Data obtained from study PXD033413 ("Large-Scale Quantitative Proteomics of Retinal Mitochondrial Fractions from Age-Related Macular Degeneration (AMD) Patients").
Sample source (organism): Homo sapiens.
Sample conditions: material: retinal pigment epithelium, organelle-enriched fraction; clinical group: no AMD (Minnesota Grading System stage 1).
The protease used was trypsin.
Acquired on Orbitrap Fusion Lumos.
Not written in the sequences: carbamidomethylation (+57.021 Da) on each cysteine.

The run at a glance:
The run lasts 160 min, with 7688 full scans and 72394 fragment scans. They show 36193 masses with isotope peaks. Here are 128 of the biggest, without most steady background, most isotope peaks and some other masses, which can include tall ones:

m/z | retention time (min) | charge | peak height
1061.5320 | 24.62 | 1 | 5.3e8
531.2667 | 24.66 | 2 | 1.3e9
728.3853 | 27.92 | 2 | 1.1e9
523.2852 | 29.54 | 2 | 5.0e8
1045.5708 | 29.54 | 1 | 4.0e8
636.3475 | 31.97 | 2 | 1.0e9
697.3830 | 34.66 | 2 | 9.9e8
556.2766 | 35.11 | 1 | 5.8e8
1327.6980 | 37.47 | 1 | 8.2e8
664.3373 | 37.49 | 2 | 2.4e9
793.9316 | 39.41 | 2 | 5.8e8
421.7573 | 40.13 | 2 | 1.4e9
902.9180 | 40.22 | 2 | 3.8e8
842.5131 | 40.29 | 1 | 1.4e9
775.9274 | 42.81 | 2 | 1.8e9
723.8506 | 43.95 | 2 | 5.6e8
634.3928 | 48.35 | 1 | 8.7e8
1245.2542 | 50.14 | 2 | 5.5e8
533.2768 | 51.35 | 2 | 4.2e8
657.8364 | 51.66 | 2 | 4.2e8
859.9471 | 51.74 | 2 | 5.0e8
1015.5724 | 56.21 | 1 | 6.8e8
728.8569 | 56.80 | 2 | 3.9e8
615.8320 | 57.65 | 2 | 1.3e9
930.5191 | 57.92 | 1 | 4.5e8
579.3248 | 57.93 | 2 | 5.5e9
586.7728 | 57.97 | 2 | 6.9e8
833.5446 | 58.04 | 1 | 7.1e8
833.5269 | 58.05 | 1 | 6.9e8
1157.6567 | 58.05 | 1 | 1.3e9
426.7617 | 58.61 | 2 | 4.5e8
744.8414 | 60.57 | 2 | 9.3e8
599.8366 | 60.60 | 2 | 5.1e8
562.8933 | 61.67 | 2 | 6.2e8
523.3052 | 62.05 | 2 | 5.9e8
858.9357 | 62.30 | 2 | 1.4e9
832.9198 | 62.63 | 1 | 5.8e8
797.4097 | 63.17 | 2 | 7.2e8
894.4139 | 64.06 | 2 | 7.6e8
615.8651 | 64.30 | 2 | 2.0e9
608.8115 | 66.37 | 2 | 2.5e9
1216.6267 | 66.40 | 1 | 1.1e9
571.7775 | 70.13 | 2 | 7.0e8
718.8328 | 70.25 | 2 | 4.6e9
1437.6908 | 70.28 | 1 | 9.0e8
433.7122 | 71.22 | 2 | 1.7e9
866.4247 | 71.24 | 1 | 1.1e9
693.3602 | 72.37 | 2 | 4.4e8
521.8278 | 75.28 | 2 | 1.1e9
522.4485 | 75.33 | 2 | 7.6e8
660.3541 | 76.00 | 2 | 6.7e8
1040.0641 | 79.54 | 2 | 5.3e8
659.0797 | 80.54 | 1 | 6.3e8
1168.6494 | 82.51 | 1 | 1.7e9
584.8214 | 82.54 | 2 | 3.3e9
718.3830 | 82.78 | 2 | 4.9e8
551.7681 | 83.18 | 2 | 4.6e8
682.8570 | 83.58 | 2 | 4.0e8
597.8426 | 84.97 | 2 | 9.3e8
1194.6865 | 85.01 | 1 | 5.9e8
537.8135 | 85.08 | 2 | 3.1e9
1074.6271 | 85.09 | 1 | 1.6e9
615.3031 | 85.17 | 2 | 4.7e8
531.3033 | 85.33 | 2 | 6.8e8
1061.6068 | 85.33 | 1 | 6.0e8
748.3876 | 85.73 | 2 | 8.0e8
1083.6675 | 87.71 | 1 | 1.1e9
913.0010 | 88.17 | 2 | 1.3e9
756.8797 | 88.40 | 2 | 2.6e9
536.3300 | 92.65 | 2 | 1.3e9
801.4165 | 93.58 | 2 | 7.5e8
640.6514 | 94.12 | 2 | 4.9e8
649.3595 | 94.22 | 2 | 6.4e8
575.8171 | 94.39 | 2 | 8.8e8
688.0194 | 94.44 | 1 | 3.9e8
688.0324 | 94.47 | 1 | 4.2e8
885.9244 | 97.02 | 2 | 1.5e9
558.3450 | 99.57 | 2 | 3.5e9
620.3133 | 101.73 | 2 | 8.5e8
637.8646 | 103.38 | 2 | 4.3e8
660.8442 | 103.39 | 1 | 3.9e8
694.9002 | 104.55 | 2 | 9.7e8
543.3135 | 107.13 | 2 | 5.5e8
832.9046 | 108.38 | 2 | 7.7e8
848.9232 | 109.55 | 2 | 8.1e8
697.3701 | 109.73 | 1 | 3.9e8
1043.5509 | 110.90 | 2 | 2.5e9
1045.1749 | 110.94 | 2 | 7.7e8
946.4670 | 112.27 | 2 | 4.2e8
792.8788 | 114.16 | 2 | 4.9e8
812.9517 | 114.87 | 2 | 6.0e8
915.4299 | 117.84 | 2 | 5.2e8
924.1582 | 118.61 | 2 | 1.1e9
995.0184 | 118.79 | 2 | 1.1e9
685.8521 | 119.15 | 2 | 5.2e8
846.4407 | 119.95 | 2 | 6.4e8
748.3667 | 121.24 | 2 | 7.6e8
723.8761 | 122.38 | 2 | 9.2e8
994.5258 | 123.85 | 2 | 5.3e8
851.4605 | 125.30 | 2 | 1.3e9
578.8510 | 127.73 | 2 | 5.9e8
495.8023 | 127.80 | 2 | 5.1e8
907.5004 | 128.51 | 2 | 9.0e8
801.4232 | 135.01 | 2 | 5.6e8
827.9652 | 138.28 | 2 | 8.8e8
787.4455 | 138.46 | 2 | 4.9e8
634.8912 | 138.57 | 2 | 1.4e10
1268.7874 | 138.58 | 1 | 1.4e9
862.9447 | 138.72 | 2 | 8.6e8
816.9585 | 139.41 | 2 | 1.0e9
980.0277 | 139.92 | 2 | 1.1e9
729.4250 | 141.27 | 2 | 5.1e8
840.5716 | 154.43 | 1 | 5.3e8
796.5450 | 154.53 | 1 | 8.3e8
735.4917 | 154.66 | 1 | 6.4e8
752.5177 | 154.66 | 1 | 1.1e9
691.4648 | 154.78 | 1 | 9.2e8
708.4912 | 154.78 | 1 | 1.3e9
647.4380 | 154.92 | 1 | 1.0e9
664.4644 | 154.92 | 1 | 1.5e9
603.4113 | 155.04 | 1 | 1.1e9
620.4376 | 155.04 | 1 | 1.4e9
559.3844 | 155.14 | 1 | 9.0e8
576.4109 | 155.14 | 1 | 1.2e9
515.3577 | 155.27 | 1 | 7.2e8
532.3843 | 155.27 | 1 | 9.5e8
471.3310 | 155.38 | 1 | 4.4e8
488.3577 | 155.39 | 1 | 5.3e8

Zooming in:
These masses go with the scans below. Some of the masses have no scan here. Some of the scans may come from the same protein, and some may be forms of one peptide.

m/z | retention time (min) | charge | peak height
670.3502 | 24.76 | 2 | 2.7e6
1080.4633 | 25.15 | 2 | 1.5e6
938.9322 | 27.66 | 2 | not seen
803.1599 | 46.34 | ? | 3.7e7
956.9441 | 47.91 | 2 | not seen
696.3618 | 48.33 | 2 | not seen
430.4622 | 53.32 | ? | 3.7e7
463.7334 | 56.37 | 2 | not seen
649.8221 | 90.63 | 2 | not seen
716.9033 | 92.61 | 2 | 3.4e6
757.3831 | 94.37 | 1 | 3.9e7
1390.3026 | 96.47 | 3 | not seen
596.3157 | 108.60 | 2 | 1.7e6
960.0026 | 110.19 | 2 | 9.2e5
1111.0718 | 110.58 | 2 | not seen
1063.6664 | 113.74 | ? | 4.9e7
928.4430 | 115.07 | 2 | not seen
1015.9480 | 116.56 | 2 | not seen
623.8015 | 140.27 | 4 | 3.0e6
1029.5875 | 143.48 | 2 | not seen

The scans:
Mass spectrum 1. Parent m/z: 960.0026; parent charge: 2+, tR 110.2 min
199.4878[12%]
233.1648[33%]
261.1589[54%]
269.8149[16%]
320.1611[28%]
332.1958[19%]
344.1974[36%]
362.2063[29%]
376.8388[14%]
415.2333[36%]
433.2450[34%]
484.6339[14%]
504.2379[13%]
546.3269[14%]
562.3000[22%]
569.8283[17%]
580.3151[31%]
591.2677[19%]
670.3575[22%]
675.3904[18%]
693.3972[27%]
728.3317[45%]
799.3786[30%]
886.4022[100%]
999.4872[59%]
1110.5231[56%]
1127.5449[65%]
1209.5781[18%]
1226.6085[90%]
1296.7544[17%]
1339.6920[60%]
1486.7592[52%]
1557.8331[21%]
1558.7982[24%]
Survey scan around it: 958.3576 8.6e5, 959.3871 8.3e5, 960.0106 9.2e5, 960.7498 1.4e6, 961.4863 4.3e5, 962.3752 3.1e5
Fragment matches: y4 = 504.2379, y5 +S = 591.2677, y6 +H = 728.3317, y7 +A = 799.3786, y8 +S = 886.4022, y9 +I = 999.4872, y10 +Q = 1127.5449, y11 +V = 1226.6085, y12 +L = 1339.6920, y12(2+) = 670.3575, y13 +F = 1486.7592, y14 +A = 1557.8331, b2 +FL = 261.1589, b3 +T = 362.2063, b4 +A = 433.2450, b5 +F = 580.3151, b6 +L = 693.3972, y10-17 = 1110.5231, y11-17 = 1209.5781, b3-18 = 344.1974, b4-18 = 415.2333, b5-18 = 562.3000, b6-18 = 675.3904, a2 = 233.1648, internal TAF = 320.1611, internal AFL = 332.1958
Candidate: FLTAFLVQISAHSDQNK
Assignment confidence: 99%
From: Rho GTPase-activating protein 1 (ARHGAP1, Q07960)

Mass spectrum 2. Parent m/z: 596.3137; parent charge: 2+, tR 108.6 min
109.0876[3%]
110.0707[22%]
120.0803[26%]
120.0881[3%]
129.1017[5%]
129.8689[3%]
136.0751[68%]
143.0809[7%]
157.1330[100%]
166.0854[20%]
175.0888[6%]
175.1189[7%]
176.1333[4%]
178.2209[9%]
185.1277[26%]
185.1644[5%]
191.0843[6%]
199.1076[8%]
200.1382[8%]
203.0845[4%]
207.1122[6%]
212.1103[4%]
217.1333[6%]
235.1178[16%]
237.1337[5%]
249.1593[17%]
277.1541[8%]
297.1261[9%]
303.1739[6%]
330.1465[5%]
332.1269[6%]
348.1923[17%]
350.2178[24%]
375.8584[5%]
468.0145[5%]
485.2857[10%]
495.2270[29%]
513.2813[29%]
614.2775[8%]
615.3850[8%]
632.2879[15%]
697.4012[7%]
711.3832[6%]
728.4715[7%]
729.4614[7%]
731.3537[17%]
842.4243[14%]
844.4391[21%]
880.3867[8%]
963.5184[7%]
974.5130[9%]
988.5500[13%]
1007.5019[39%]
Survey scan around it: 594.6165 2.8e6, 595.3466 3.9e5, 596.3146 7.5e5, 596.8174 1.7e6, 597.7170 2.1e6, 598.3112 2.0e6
Fragment matches: y1 +F = 166.0854, y2 +M = 297.1261, y4 +PT = 495.2270, y5 +H = 632.2879, y6 +V = 731.3537, y7 +I = 844.4391, y8 +Y = 1007.5019, b2 +AL = 185.1277, b3 +Y = 348.1923, b6 +IVH = 697.4012, y5-18 = 614.2775, a2 = 157.1330, internal PT = 199.1076, internal HP = 235.1178, internal VH = 237.1337, internal LY-28 = 249.1593, internal LY = 277.1541, internal PTM = 330.1465, internal IVH = 350.2178, internal YIVH = 513.2813, immonium H = 110.0707, immonium F = 120.0803, immonium Y = 136.0751
Candidate: ALYIVHPTMF
Assignment confidence: 99%
From: Rho GTPase-activating protein 1 (ARHGAP1, Q07960)

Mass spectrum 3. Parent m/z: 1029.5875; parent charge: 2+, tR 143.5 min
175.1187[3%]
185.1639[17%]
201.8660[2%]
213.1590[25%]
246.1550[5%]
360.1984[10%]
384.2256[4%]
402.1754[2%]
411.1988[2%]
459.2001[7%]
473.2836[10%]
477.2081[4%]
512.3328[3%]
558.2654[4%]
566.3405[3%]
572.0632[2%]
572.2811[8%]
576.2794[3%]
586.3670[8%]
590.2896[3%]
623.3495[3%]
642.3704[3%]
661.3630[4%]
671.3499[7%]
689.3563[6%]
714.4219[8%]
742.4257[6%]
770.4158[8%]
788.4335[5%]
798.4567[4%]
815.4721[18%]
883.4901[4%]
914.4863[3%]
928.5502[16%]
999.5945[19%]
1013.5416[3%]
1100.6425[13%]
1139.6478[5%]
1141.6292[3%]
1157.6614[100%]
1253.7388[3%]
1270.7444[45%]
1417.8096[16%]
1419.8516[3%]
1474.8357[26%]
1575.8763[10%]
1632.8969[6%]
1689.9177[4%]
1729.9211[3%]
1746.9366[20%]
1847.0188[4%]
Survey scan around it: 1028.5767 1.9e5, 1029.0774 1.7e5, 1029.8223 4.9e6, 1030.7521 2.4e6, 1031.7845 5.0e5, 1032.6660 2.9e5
Fragment matches: y1 +R = 175.1187, y2 +A = 246.1550, y3 +N = 360.1984, y4 +L = 473.2836, y5 +L = 586.3670, y6 +Q = 714.4219, y7 +T = 815.4721, y8 +L = 928.5502, y9 +A = 999.5945, y10 +T = 1100.6425, y11 +G = 1157.6614, y12 +I = 1270.7444, y13 +F = 1417.8096, y14 +G = 1474.8357, y15 +T = 1575.8763, y16 +G = 1632.8969, y17 +G = 1689.9177, y18 +G = 1746.9366, b2 +VL = 213.1590, b9 = 788.4335, y7-17 = 798.4567, y11-18 = 1139.6478, y18-17 = 1729.9211, b8-18 = 623.3495, b9-18 = 770.4158, b10-18 = 883.4901, a2 = 185.1639
Candidate: VLVGGGTGFIGTALTQLLNAR
Assignment confidence: 99%
From: Epimerase family protein SDR39U1 (SDR39U1, Q9NRG7)

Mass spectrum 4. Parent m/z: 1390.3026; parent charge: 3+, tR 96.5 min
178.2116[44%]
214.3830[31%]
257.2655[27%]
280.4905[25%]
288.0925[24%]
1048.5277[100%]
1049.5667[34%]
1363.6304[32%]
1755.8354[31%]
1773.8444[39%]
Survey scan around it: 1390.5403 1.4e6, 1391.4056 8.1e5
Fragment matches: y10 = 1048.5277, y13 +EGE = 1363.6304, y17 = 1773.8444, y17-18 = 1755.8354
Candidate: WSSSAAAVAVQQCHENDSPQLEPLEAEGEPFPDATTTAK
Assignment confidence: 60%
From: Beta/gamma crystallin domain-containing protein 1 (CRYBG1, Q9Y4K1), if the peptide is right

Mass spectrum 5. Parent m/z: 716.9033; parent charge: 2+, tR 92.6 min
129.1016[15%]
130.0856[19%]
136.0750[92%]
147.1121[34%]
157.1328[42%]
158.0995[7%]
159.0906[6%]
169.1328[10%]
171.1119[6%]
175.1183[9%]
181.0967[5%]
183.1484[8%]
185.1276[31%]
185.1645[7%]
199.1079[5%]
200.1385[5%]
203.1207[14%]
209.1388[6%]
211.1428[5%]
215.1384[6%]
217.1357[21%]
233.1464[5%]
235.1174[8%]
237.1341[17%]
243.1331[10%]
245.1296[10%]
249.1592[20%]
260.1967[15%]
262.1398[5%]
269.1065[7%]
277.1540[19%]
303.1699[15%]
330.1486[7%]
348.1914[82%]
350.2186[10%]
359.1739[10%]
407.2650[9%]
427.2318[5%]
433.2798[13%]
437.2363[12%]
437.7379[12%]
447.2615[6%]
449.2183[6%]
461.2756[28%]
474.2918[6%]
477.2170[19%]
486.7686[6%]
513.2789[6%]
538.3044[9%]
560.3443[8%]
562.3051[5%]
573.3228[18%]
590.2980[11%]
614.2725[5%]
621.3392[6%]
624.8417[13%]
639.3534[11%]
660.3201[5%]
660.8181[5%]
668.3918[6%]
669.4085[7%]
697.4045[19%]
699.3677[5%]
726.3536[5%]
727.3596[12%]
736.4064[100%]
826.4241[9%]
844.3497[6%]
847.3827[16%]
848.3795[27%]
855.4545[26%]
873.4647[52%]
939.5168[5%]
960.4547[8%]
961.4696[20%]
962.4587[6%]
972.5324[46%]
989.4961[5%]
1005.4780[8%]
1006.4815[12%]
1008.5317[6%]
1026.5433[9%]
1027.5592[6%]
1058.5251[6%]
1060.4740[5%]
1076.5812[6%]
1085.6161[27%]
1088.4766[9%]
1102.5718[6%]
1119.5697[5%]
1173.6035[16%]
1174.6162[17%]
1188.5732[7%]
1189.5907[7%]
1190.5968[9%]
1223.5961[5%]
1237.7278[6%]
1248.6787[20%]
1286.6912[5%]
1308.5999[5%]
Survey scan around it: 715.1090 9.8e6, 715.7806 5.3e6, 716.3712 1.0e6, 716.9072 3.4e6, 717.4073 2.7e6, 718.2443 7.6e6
Compared with scan 2, the neutral mass is about 241.18 Da heavier. The peaks in common include that scan's b2, b3 and b6. Shifted by that mass: scan 2's y1 to 407.2650 (y3 here), y2 to 538.3044 (y4 here), y4 to 736.4064 (y6 here), y5 to 873.4647 (y7 here), y6 to 972.5324 (y8 here).
Fragment matches: y1 +K = 147.1121, y2 +I = 260.1967, y3 +F = 407.2650, y4 +M = 538.3044, y5 +T = 639.3534, y6 +P = 736.4064, y7 +H = 873.4647, y7(2+) = 437.2363, y8 +V = 972.5324, y8(2+) = 486.7686, y9 +I = 1085.6161, y10 +Y = 1248.6787, y10(2+) = 624.8417, b2 +AL = 185.1276, b3 +Y = 348.1914, b4 +I = 461.2756, b5 +V = 560.3443, b6 +H = 697.4045, b9 +PTM = 1026.5433, b10 +F = 1173.6035, b11 +I = 1286.6912, y1-18 = 129.1016, y1-17 = 130.0856, y5-18 = 621.3392, y7-18 = 855.4545, b9-18 = 1008.5317, a2 = 157.1328, a4 = 433.2798, a6 = 669.4085, internal PT-28 = 171.1119, internal PT-18 = 181.0967, internal PT = 199.1079, internal VH-28 = 209.1388, internal HP = 235.1174, internal VH = 237.1341, internal LY-28 = 249.1592, internal LY = 277.1540, internal PTM = 330.1486, internal IVH = 350.2186, internal PTMF = 477.2170, internal YIVH = 513.2789, internal PTMFI = 590.2980, immonium Y = 136.0750, y7(2+) 13C = 437.7379, b10 13C = 1174.6162
Candidate: ALYIVHPTMFIK
Assignment confidence: 99%
From: Rho GTPase-activating protein 1 (ARHGAP1, Q07960)

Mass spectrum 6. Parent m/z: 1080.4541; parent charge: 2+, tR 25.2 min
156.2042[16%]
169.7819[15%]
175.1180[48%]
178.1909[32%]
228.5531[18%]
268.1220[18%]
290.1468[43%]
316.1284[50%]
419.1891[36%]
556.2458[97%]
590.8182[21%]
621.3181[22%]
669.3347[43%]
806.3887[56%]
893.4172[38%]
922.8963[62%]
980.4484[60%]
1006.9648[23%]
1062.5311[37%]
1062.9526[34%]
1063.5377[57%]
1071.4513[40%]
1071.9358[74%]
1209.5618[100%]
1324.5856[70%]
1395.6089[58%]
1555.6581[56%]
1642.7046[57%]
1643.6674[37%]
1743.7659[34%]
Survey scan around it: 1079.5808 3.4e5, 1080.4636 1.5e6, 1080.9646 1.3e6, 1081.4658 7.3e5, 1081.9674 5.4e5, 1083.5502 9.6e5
Fragment matches: y1 +R = 175.1180, y2 +D = 290.1468, y3 +E = 419.1891, y4 +H = 556.2458, y5 +L = 669.3347, y6 +H = 806.3887, y7 +S = 893.4172, y8 +S = 980.4484, y10 +TQ = 1209.5618, y11 +D = 1324.5856, y12 +A = 1395.6089, y13 +C = 1555.6581, y14 +S = 1642.7046, y15 +T = 1743.7659, y16(2+) +T = 922.8963, b2 +WE = 316.1284, p-18(2+) = 1071.4513, p-17(2+) = 1071.9358
Candidate: WETTSCADTQSSHLHEDR
Assignment confidence: 99%
From: Tapasin-related protein (TAPBPL, Q9BX59)

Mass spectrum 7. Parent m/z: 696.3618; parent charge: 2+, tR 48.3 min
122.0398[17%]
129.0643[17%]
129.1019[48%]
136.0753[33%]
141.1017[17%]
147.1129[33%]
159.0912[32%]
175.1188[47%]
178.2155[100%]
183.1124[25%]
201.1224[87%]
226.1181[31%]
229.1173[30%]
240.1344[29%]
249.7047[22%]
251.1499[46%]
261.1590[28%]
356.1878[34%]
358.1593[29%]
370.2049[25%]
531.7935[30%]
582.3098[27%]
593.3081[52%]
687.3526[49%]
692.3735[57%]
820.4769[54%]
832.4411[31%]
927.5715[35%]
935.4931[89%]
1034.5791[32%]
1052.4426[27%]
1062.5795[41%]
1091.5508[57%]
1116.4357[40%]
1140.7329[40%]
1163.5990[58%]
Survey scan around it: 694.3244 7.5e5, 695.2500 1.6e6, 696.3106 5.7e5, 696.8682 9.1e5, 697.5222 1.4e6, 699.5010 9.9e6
Fragment matches: y1 +R = 175.1188, y5 = 593.3081, y6 +V = 692.3735, y7 +K = 820.4769, y8 +D = 935.4931, y9 +V = 1034.5791, y10 +E = 1163.5990, y10(2+) = 582.3098, b2 +EV = 229.1173, b3 +E = 358.1593, a2 = 201.1224, p-18(2+) = 687.3526
Candidate: EVEVDKVSMLSR
Assignment confidence: 99%
From: Guanine nucleotide-binding protein subunit alpha-14 (GNA14, O95837)

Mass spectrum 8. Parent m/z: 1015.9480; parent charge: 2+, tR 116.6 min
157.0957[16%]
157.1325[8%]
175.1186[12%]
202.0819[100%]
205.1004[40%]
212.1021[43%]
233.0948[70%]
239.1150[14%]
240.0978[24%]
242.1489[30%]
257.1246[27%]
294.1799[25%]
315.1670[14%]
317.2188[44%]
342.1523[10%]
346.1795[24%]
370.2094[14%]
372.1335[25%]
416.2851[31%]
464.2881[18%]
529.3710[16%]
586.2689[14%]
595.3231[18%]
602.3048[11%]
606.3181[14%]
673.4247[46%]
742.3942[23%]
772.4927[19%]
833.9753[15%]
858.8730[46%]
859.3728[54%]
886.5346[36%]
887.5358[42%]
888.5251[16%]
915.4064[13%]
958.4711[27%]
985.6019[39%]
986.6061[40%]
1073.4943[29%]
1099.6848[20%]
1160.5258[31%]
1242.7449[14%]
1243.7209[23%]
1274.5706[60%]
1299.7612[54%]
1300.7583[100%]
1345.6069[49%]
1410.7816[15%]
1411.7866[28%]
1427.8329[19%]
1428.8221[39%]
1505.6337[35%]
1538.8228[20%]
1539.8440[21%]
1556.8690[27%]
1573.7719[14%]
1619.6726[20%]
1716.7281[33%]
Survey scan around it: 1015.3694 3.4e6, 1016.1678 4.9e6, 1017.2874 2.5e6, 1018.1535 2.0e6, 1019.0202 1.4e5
Fragment matches: y2 +FK = 294.1799, y4 +GL = 464.2881, y5 +M = 595.3231, y6 +F = 742.3942, y8 +TD = 958.4711, y9 +D = 1073.4943, y10 +S = 1160.5258, y11 +N = 1274.5706, y12 +A = 1345.6069, y13 +C = 1505.6337, y14 +N = 1619.6726, y15 +P = 1716.7281, y15(2+) = 858.8730, y16(2+) +L = 915.4064, b2 +SN = 202.0819, b3 +L = 315.1670, internal PNC = 372.1335, y15(2+) 13C = 859.3728
Candidate: SNLPNCANSDTDFMGLFK
Assignment confidence: 99%
From: Beta/gamma crystallin domain-containing protein 1 (CRYBG1, Q9Y4K1)
Likely co-fragmented peptide: TMIQQQGGSIVNVGSIVGLK (2+, m/z 1015.06): b2 = 233.0948, y3 = 317.2188, b3 = 346.1795, y4 = 416.2851, y5 = 529.3710, y7 = 673.4247, y8 = 772.4927, y9 = 886.5346, y10 = 985.6019, y13 = 1242.7449, y14 = 1299.7612

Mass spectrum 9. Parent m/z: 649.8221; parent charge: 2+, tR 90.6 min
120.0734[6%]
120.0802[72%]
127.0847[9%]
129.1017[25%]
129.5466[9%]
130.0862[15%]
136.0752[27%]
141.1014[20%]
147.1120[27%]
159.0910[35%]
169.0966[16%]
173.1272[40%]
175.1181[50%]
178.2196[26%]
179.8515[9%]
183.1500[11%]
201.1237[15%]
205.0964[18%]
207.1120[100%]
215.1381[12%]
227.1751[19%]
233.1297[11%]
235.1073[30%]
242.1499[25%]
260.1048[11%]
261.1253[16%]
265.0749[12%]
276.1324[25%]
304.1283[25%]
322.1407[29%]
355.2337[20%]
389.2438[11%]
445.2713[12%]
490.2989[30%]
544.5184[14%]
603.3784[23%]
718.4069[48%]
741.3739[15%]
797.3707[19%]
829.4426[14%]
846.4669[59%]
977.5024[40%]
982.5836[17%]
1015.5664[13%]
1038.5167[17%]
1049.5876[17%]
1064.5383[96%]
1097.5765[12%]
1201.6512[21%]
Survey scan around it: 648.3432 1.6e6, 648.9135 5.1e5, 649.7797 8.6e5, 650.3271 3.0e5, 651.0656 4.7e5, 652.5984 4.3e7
Fragment matches: y1 +R = 175.1181, y3 +TI = 389.2438, y4 +T = 490.2989, y5 +L = 603.3784, y6 +D = 718.4069, y7 +Q = 846.4669, y8 +M = 977.5024, y9 +S = 1064.5383, b2 +SF = 235.1073, b3 +S = 322.1407, y7-17 = 829.4426, b3-18 = 304.1283, a2 = 207.1120, internal LT = 215.1381, internal MQ = 260.1048, immonium F = 120.0802
Candidate: SFSMQDLTTIR
Assignment confidence: 99%
From: Receptor expression-enhancing protein 1 (REEP1, Q9H902)

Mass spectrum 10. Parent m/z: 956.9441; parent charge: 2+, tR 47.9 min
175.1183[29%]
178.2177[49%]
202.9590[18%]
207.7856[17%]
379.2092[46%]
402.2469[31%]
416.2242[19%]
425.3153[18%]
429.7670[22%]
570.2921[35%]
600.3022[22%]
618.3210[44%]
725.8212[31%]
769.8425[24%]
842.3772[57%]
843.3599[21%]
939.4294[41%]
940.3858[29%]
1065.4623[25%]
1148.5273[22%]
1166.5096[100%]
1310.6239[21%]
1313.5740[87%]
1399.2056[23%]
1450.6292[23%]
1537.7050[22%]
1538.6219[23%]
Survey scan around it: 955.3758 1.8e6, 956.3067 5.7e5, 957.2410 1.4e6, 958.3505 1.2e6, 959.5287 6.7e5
Fragment matches: y1 +R = 175.1183, y3 +NI = 402.2469, y5 +TD = 618.3210, y9 = 1065.4623, y10 +T = 1166.5096, y11 +F = 1313.5740, y12 +H = 1450.6292, y12(2+) = 725.8212
Candidate: VIYSHFTCATDTDNIR
Assignment confidence: 90%
From: Guanine nucleotide-binding protein subunit alpha-14 (GNA14, O95837)

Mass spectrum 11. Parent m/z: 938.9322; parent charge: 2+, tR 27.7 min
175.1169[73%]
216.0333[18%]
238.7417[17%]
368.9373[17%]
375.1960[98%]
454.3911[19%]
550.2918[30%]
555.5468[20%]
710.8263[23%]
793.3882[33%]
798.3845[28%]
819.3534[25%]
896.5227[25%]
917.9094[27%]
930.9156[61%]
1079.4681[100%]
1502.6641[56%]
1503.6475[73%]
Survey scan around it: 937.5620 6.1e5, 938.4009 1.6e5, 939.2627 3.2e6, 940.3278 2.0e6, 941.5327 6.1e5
Fragment matches: y1 +R = 175.1169, y3 +AE = 375.1960, y7 = 819.3534, y9 +PY = 1079.4681, y12(2+) +QGR = 710.8263, b8 = 798.3845, b14 = 1502.6641
Candidate: VGNGEQGRPYPMTDAER
Assignment confidence: 90%
From: Polypeptide N-acetylgalactosaminyltransferase 10 (GALNT10, Q86SR1)

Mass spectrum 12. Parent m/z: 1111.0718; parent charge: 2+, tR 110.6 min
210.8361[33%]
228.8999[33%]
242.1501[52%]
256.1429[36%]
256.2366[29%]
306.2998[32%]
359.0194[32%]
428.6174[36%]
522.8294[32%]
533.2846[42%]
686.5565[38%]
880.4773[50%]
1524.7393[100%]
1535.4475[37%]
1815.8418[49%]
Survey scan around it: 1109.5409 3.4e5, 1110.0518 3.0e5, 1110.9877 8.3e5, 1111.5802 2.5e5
Fragment matches: y4 = 533.2846, y7 +PLH = 880.4773, y14 = 1524.7393, b3 +GAI = 242.1501
Candidate: GAIVDQLGGDLNSTPLHWATR
Assignment confidence: 60%
From: Palmitoyltransferase ZDHHC17 (ZDHHC17, Q8IUH5), if the peptide is right

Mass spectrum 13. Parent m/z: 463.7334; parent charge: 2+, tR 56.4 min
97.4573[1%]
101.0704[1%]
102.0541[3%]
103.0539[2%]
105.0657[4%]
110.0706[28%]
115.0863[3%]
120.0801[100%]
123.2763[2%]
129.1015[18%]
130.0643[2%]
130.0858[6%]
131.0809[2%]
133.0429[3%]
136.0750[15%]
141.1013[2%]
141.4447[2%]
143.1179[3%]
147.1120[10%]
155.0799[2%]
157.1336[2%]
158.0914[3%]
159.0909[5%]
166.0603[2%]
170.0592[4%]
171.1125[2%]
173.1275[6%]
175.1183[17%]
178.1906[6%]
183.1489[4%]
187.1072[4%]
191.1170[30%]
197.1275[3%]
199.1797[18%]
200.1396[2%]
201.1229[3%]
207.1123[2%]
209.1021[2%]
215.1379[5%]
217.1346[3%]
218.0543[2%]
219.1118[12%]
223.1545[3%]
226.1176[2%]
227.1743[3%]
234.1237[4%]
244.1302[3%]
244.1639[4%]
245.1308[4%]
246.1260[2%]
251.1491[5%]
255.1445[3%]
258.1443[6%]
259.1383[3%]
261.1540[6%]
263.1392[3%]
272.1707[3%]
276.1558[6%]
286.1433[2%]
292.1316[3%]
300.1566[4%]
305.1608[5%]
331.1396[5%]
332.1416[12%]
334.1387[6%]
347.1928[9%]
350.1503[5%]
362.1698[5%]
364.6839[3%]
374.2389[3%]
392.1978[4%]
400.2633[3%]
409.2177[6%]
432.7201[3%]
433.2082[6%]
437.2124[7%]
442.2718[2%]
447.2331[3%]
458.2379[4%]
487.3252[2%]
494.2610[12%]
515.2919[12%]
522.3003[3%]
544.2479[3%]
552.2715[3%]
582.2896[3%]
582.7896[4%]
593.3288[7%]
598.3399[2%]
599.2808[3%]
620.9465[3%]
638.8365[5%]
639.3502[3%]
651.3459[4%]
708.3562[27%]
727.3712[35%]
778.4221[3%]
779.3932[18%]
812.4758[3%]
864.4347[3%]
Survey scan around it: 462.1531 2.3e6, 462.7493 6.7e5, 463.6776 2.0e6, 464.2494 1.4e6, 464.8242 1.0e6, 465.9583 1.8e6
Fragment matches: y1 +K = 147.1120, y2 +E = 276.1558, y3 +A = 347.1928, y4 +F = 494.2610, y5 +V = 593.3288, y6 +D = 708.3562, y7 +A = 779.3932, b2 +FA = 219.1118, b3 +D = 334.1387, b4 +V = 433.2082, y1-18 = 129.1015, y1-17 = 130.0858, y2-18 = 258.1443, a2 = 191.1170, internal DVF = 362.1698, immonium E = 102.0541, immonium F = 120.0801
Candidate: FADVFAEK
Assignment confidence: 99%
From: Alpha-methylacyl-CoA racemase (AMACR, Q9UHK6)

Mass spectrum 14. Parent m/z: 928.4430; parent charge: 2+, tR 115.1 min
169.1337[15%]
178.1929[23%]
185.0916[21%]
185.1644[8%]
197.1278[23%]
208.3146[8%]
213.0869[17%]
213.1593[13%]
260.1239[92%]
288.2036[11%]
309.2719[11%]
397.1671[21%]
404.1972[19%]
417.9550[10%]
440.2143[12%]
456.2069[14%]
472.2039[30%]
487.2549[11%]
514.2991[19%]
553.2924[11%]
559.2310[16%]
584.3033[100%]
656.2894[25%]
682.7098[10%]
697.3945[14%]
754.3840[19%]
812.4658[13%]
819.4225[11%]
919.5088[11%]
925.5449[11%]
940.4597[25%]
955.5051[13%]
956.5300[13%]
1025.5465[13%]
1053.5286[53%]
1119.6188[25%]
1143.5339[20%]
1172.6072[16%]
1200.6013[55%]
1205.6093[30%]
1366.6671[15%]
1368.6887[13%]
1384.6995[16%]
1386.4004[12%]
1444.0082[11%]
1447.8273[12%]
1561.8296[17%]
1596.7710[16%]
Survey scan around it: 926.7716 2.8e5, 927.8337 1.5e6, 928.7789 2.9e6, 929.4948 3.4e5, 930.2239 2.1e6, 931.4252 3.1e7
Fragment matches: y3 +PSG = 260.1239, y5 +PD = 472.2039, y6 +S = 559.2310, y7 +P = 656.2894, b6 = 754.3840, b8 +GE = 940.4597, b9 +L = 1053.5286, b10 +F = 1200.6013, b12 +PS = 1384.6995, b14 +PD = 1596.7710, b12-18 = 1366.6671, a9 = 1025.5465, a10 = 1172.6072, internal ELFP = 487.2549
Candidate: FLLDHQGELFPSPDPSG
Assignment confidence: 90%
From: Rho GTPase-activating protein 1 (ARHGAP1, Q07960)

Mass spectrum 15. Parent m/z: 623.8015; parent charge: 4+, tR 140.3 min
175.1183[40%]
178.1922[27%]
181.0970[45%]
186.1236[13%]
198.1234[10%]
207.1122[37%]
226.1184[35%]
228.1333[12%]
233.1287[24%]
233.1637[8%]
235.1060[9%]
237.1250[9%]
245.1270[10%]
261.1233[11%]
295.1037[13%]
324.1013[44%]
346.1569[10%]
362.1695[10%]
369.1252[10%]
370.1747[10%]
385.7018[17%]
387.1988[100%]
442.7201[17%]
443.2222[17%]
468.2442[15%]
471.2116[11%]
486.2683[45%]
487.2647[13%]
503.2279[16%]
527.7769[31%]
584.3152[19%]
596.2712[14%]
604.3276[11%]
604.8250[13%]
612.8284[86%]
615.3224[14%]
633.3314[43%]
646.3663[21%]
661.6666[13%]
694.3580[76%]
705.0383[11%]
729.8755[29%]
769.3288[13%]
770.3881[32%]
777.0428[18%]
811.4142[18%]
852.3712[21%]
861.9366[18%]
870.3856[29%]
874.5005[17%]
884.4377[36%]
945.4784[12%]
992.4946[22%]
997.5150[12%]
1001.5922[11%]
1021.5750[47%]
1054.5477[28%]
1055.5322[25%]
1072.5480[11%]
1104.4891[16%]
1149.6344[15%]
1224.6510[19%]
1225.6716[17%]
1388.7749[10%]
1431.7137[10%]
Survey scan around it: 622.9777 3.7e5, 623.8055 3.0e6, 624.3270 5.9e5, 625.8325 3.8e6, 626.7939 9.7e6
Fragment matches: none made
Candidate: none found
Seems to contain ions of: YCGKPYTYAYGLGLNHFVPDR (4+, m/z 623.55): y1 = 175.1183, b2 = 324.1013, y3 = 387.1988, y4 = 486.2683, y5 = 633.3314, b6 = 769.3288, b7 = 870.3856, y7 = 884.4377, y8 = 997.5150, y9 = 1054.5477, b9 = 1104.4891, y11 = 1224.6510

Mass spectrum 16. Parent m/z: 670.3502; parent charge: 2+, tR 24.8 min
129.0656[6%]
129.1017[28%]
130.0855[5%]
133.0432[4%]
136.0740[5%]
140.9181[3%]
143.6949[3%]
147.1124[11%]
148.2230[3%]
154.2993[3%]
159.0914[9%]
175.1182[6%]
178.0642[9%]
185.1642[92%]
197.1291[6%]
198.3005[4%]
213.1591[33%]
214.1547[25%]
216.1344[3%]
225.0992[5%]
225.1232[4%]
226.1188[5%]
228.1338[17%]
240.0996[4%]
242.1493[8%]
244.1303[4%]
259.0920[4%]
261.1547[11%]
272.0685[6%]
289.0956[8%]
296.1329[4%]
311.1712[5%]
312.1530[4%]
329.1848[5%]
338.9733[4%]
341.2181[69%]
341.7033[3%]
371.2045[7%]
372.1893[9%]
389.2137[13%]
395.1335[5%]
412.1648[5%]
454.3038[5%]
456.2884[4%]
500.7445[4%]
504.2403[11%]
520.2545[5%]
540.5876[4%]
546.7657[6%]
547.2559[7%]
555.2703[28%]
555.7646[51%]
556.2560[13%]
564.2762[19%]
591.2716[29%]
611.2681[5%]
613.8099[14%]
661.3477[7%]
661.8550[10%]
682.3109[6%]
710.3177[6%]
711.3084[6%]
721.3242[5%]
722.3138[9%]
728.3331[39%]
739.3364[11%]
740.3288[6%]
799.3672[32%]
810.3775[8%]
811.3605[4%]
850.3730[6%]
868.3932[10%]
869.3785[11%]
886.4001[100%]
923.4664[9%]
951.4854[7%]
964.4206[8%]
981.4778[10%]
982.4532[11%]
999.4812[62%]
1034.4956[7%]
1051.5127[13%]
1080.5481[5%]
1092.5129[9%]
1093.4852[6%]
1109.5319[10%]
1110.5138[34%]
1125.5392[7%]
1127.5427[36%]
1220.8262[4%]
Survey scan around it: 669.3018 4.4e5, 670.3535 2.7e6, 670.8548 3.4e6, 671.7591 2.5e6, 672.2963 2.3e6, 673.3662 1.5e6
Compared with scan 1, the neutral mass is about 579.30 Da lighter. The peaks in common include scan 1's y4, y5, y6, y7, y8, y9 and y10.
Fragment matches: y1 +K = 147.1124, y2 +N = 261.1547, y3 +Q = 389.2137, y4 +D = 504.2403, y5 +S = 591.2716, y6 +H = 728.3331, y7 +A = 799.3672, y8 +S = 886.4001, y9 +I = 999.4812, y10 +Q = 1127.5427, y10(2+) = 564.2762, y11(2+) +V = 613.8099, b2 +LV = 213.1591, b3 +Q = 341.2181, b4 +I = 454.3038, b9 = 951.4854, y1-18 = 129.1017, y1-17 = 130.0855, y2-17 = 244.1303, y3-18 = 371.2045, y3-17 = 372.1893, y6-18 = 710.3177, y6-17 = 711.3084, y8-18 = 868.3932, y8-17 = 869.3785, y9-18 = 981.4778, y9-17 = 982.4532, y10-18 = 1109.5319, y10-17 = 1110.5138, y10-18(2+) = 555.2703, y10-17(2+) = 555.7646, a2 = 185.1642, p-18(2+) = 661.3477, internal QI-28 = 214.1547, internal HS = 225.0992, internal VQ = 228.1338, internal QI = 242.1493, internal SAH = 296.1329, p-18(2+) 13C = 661.8550
Candidate: LVQISAHSDQNK
Assignment confidence: 99%
From: Rho GTPase-activating protein 1 (ARHGAP1, Q07960)

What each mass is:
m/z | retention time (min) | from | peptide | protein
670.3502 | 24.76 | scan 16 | LVQISAHSDQNK | ARHGAP1
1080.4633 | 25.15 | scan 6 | WETTSCADTQSSHLHEDR | TAPBPL
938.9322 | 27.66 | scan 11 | VGNGEQGRPYPMTDAER | GALNT10
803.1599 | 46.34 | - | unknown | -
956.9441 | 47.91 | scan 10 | VIYSHFTCATDTDNIR | GNA14
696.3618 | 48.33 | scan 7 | EVEVDKVSMLSR | GNA14
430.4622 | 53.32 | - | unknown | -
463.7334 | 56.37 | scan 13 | FADVFAEK | AMACR
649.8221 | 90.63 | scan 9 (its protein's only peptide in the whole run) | SFSMQDLTTIR | REEP1 (rests on one peptide)
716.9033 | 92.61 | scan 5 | ALYIVHPTMFIK | ARHGAP1
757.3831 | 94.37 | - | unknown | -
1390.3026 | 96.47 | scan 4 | WSSSAAAVAVQQCHENDSPQLEPLEAEGEPFPDATTTAK (uncertain) | CRYBG1, if the peptide is right
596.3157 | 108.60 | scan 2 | ALYIVHPTMF | ARHGAP1
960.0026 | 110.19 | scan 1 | FLTAFLVQISAHSDQNK | ARHGAP1
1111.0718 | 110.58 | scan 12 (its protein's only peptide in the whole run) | GAIVDQLGGDLNSTPLHWATR (uncertain) | ZDHHC17, if the peptide is right (rests on one peptide)
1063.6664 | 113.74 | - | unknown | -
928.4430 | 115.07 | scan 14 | FLLDHQGELFPSPDPSG | ARHGAP1
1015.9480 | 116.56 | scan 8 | SNLPNCANSDTDFMGLFK | CRYBG1
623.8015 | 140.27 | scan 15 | unknown | -
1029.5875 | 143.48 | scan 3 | VLVGGGTGFIGTALTQLLNAR | SDR39U1

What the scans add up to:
- Scans 1, 2, 5, 14 and 16: 5 peptides of Rho GTPase-activating protein 1 (ARHGAP1, Q07960). These scans cover residues 157-168, 370-386 and 422-438 of its 439 residues.
- Scans 7 and 10: 2 peptides of Guanine nucleotide-binding protein subunit alpha-14 (GNA14, O95837). These scans cover residues 111-122 and 319-334 of its 355 residues.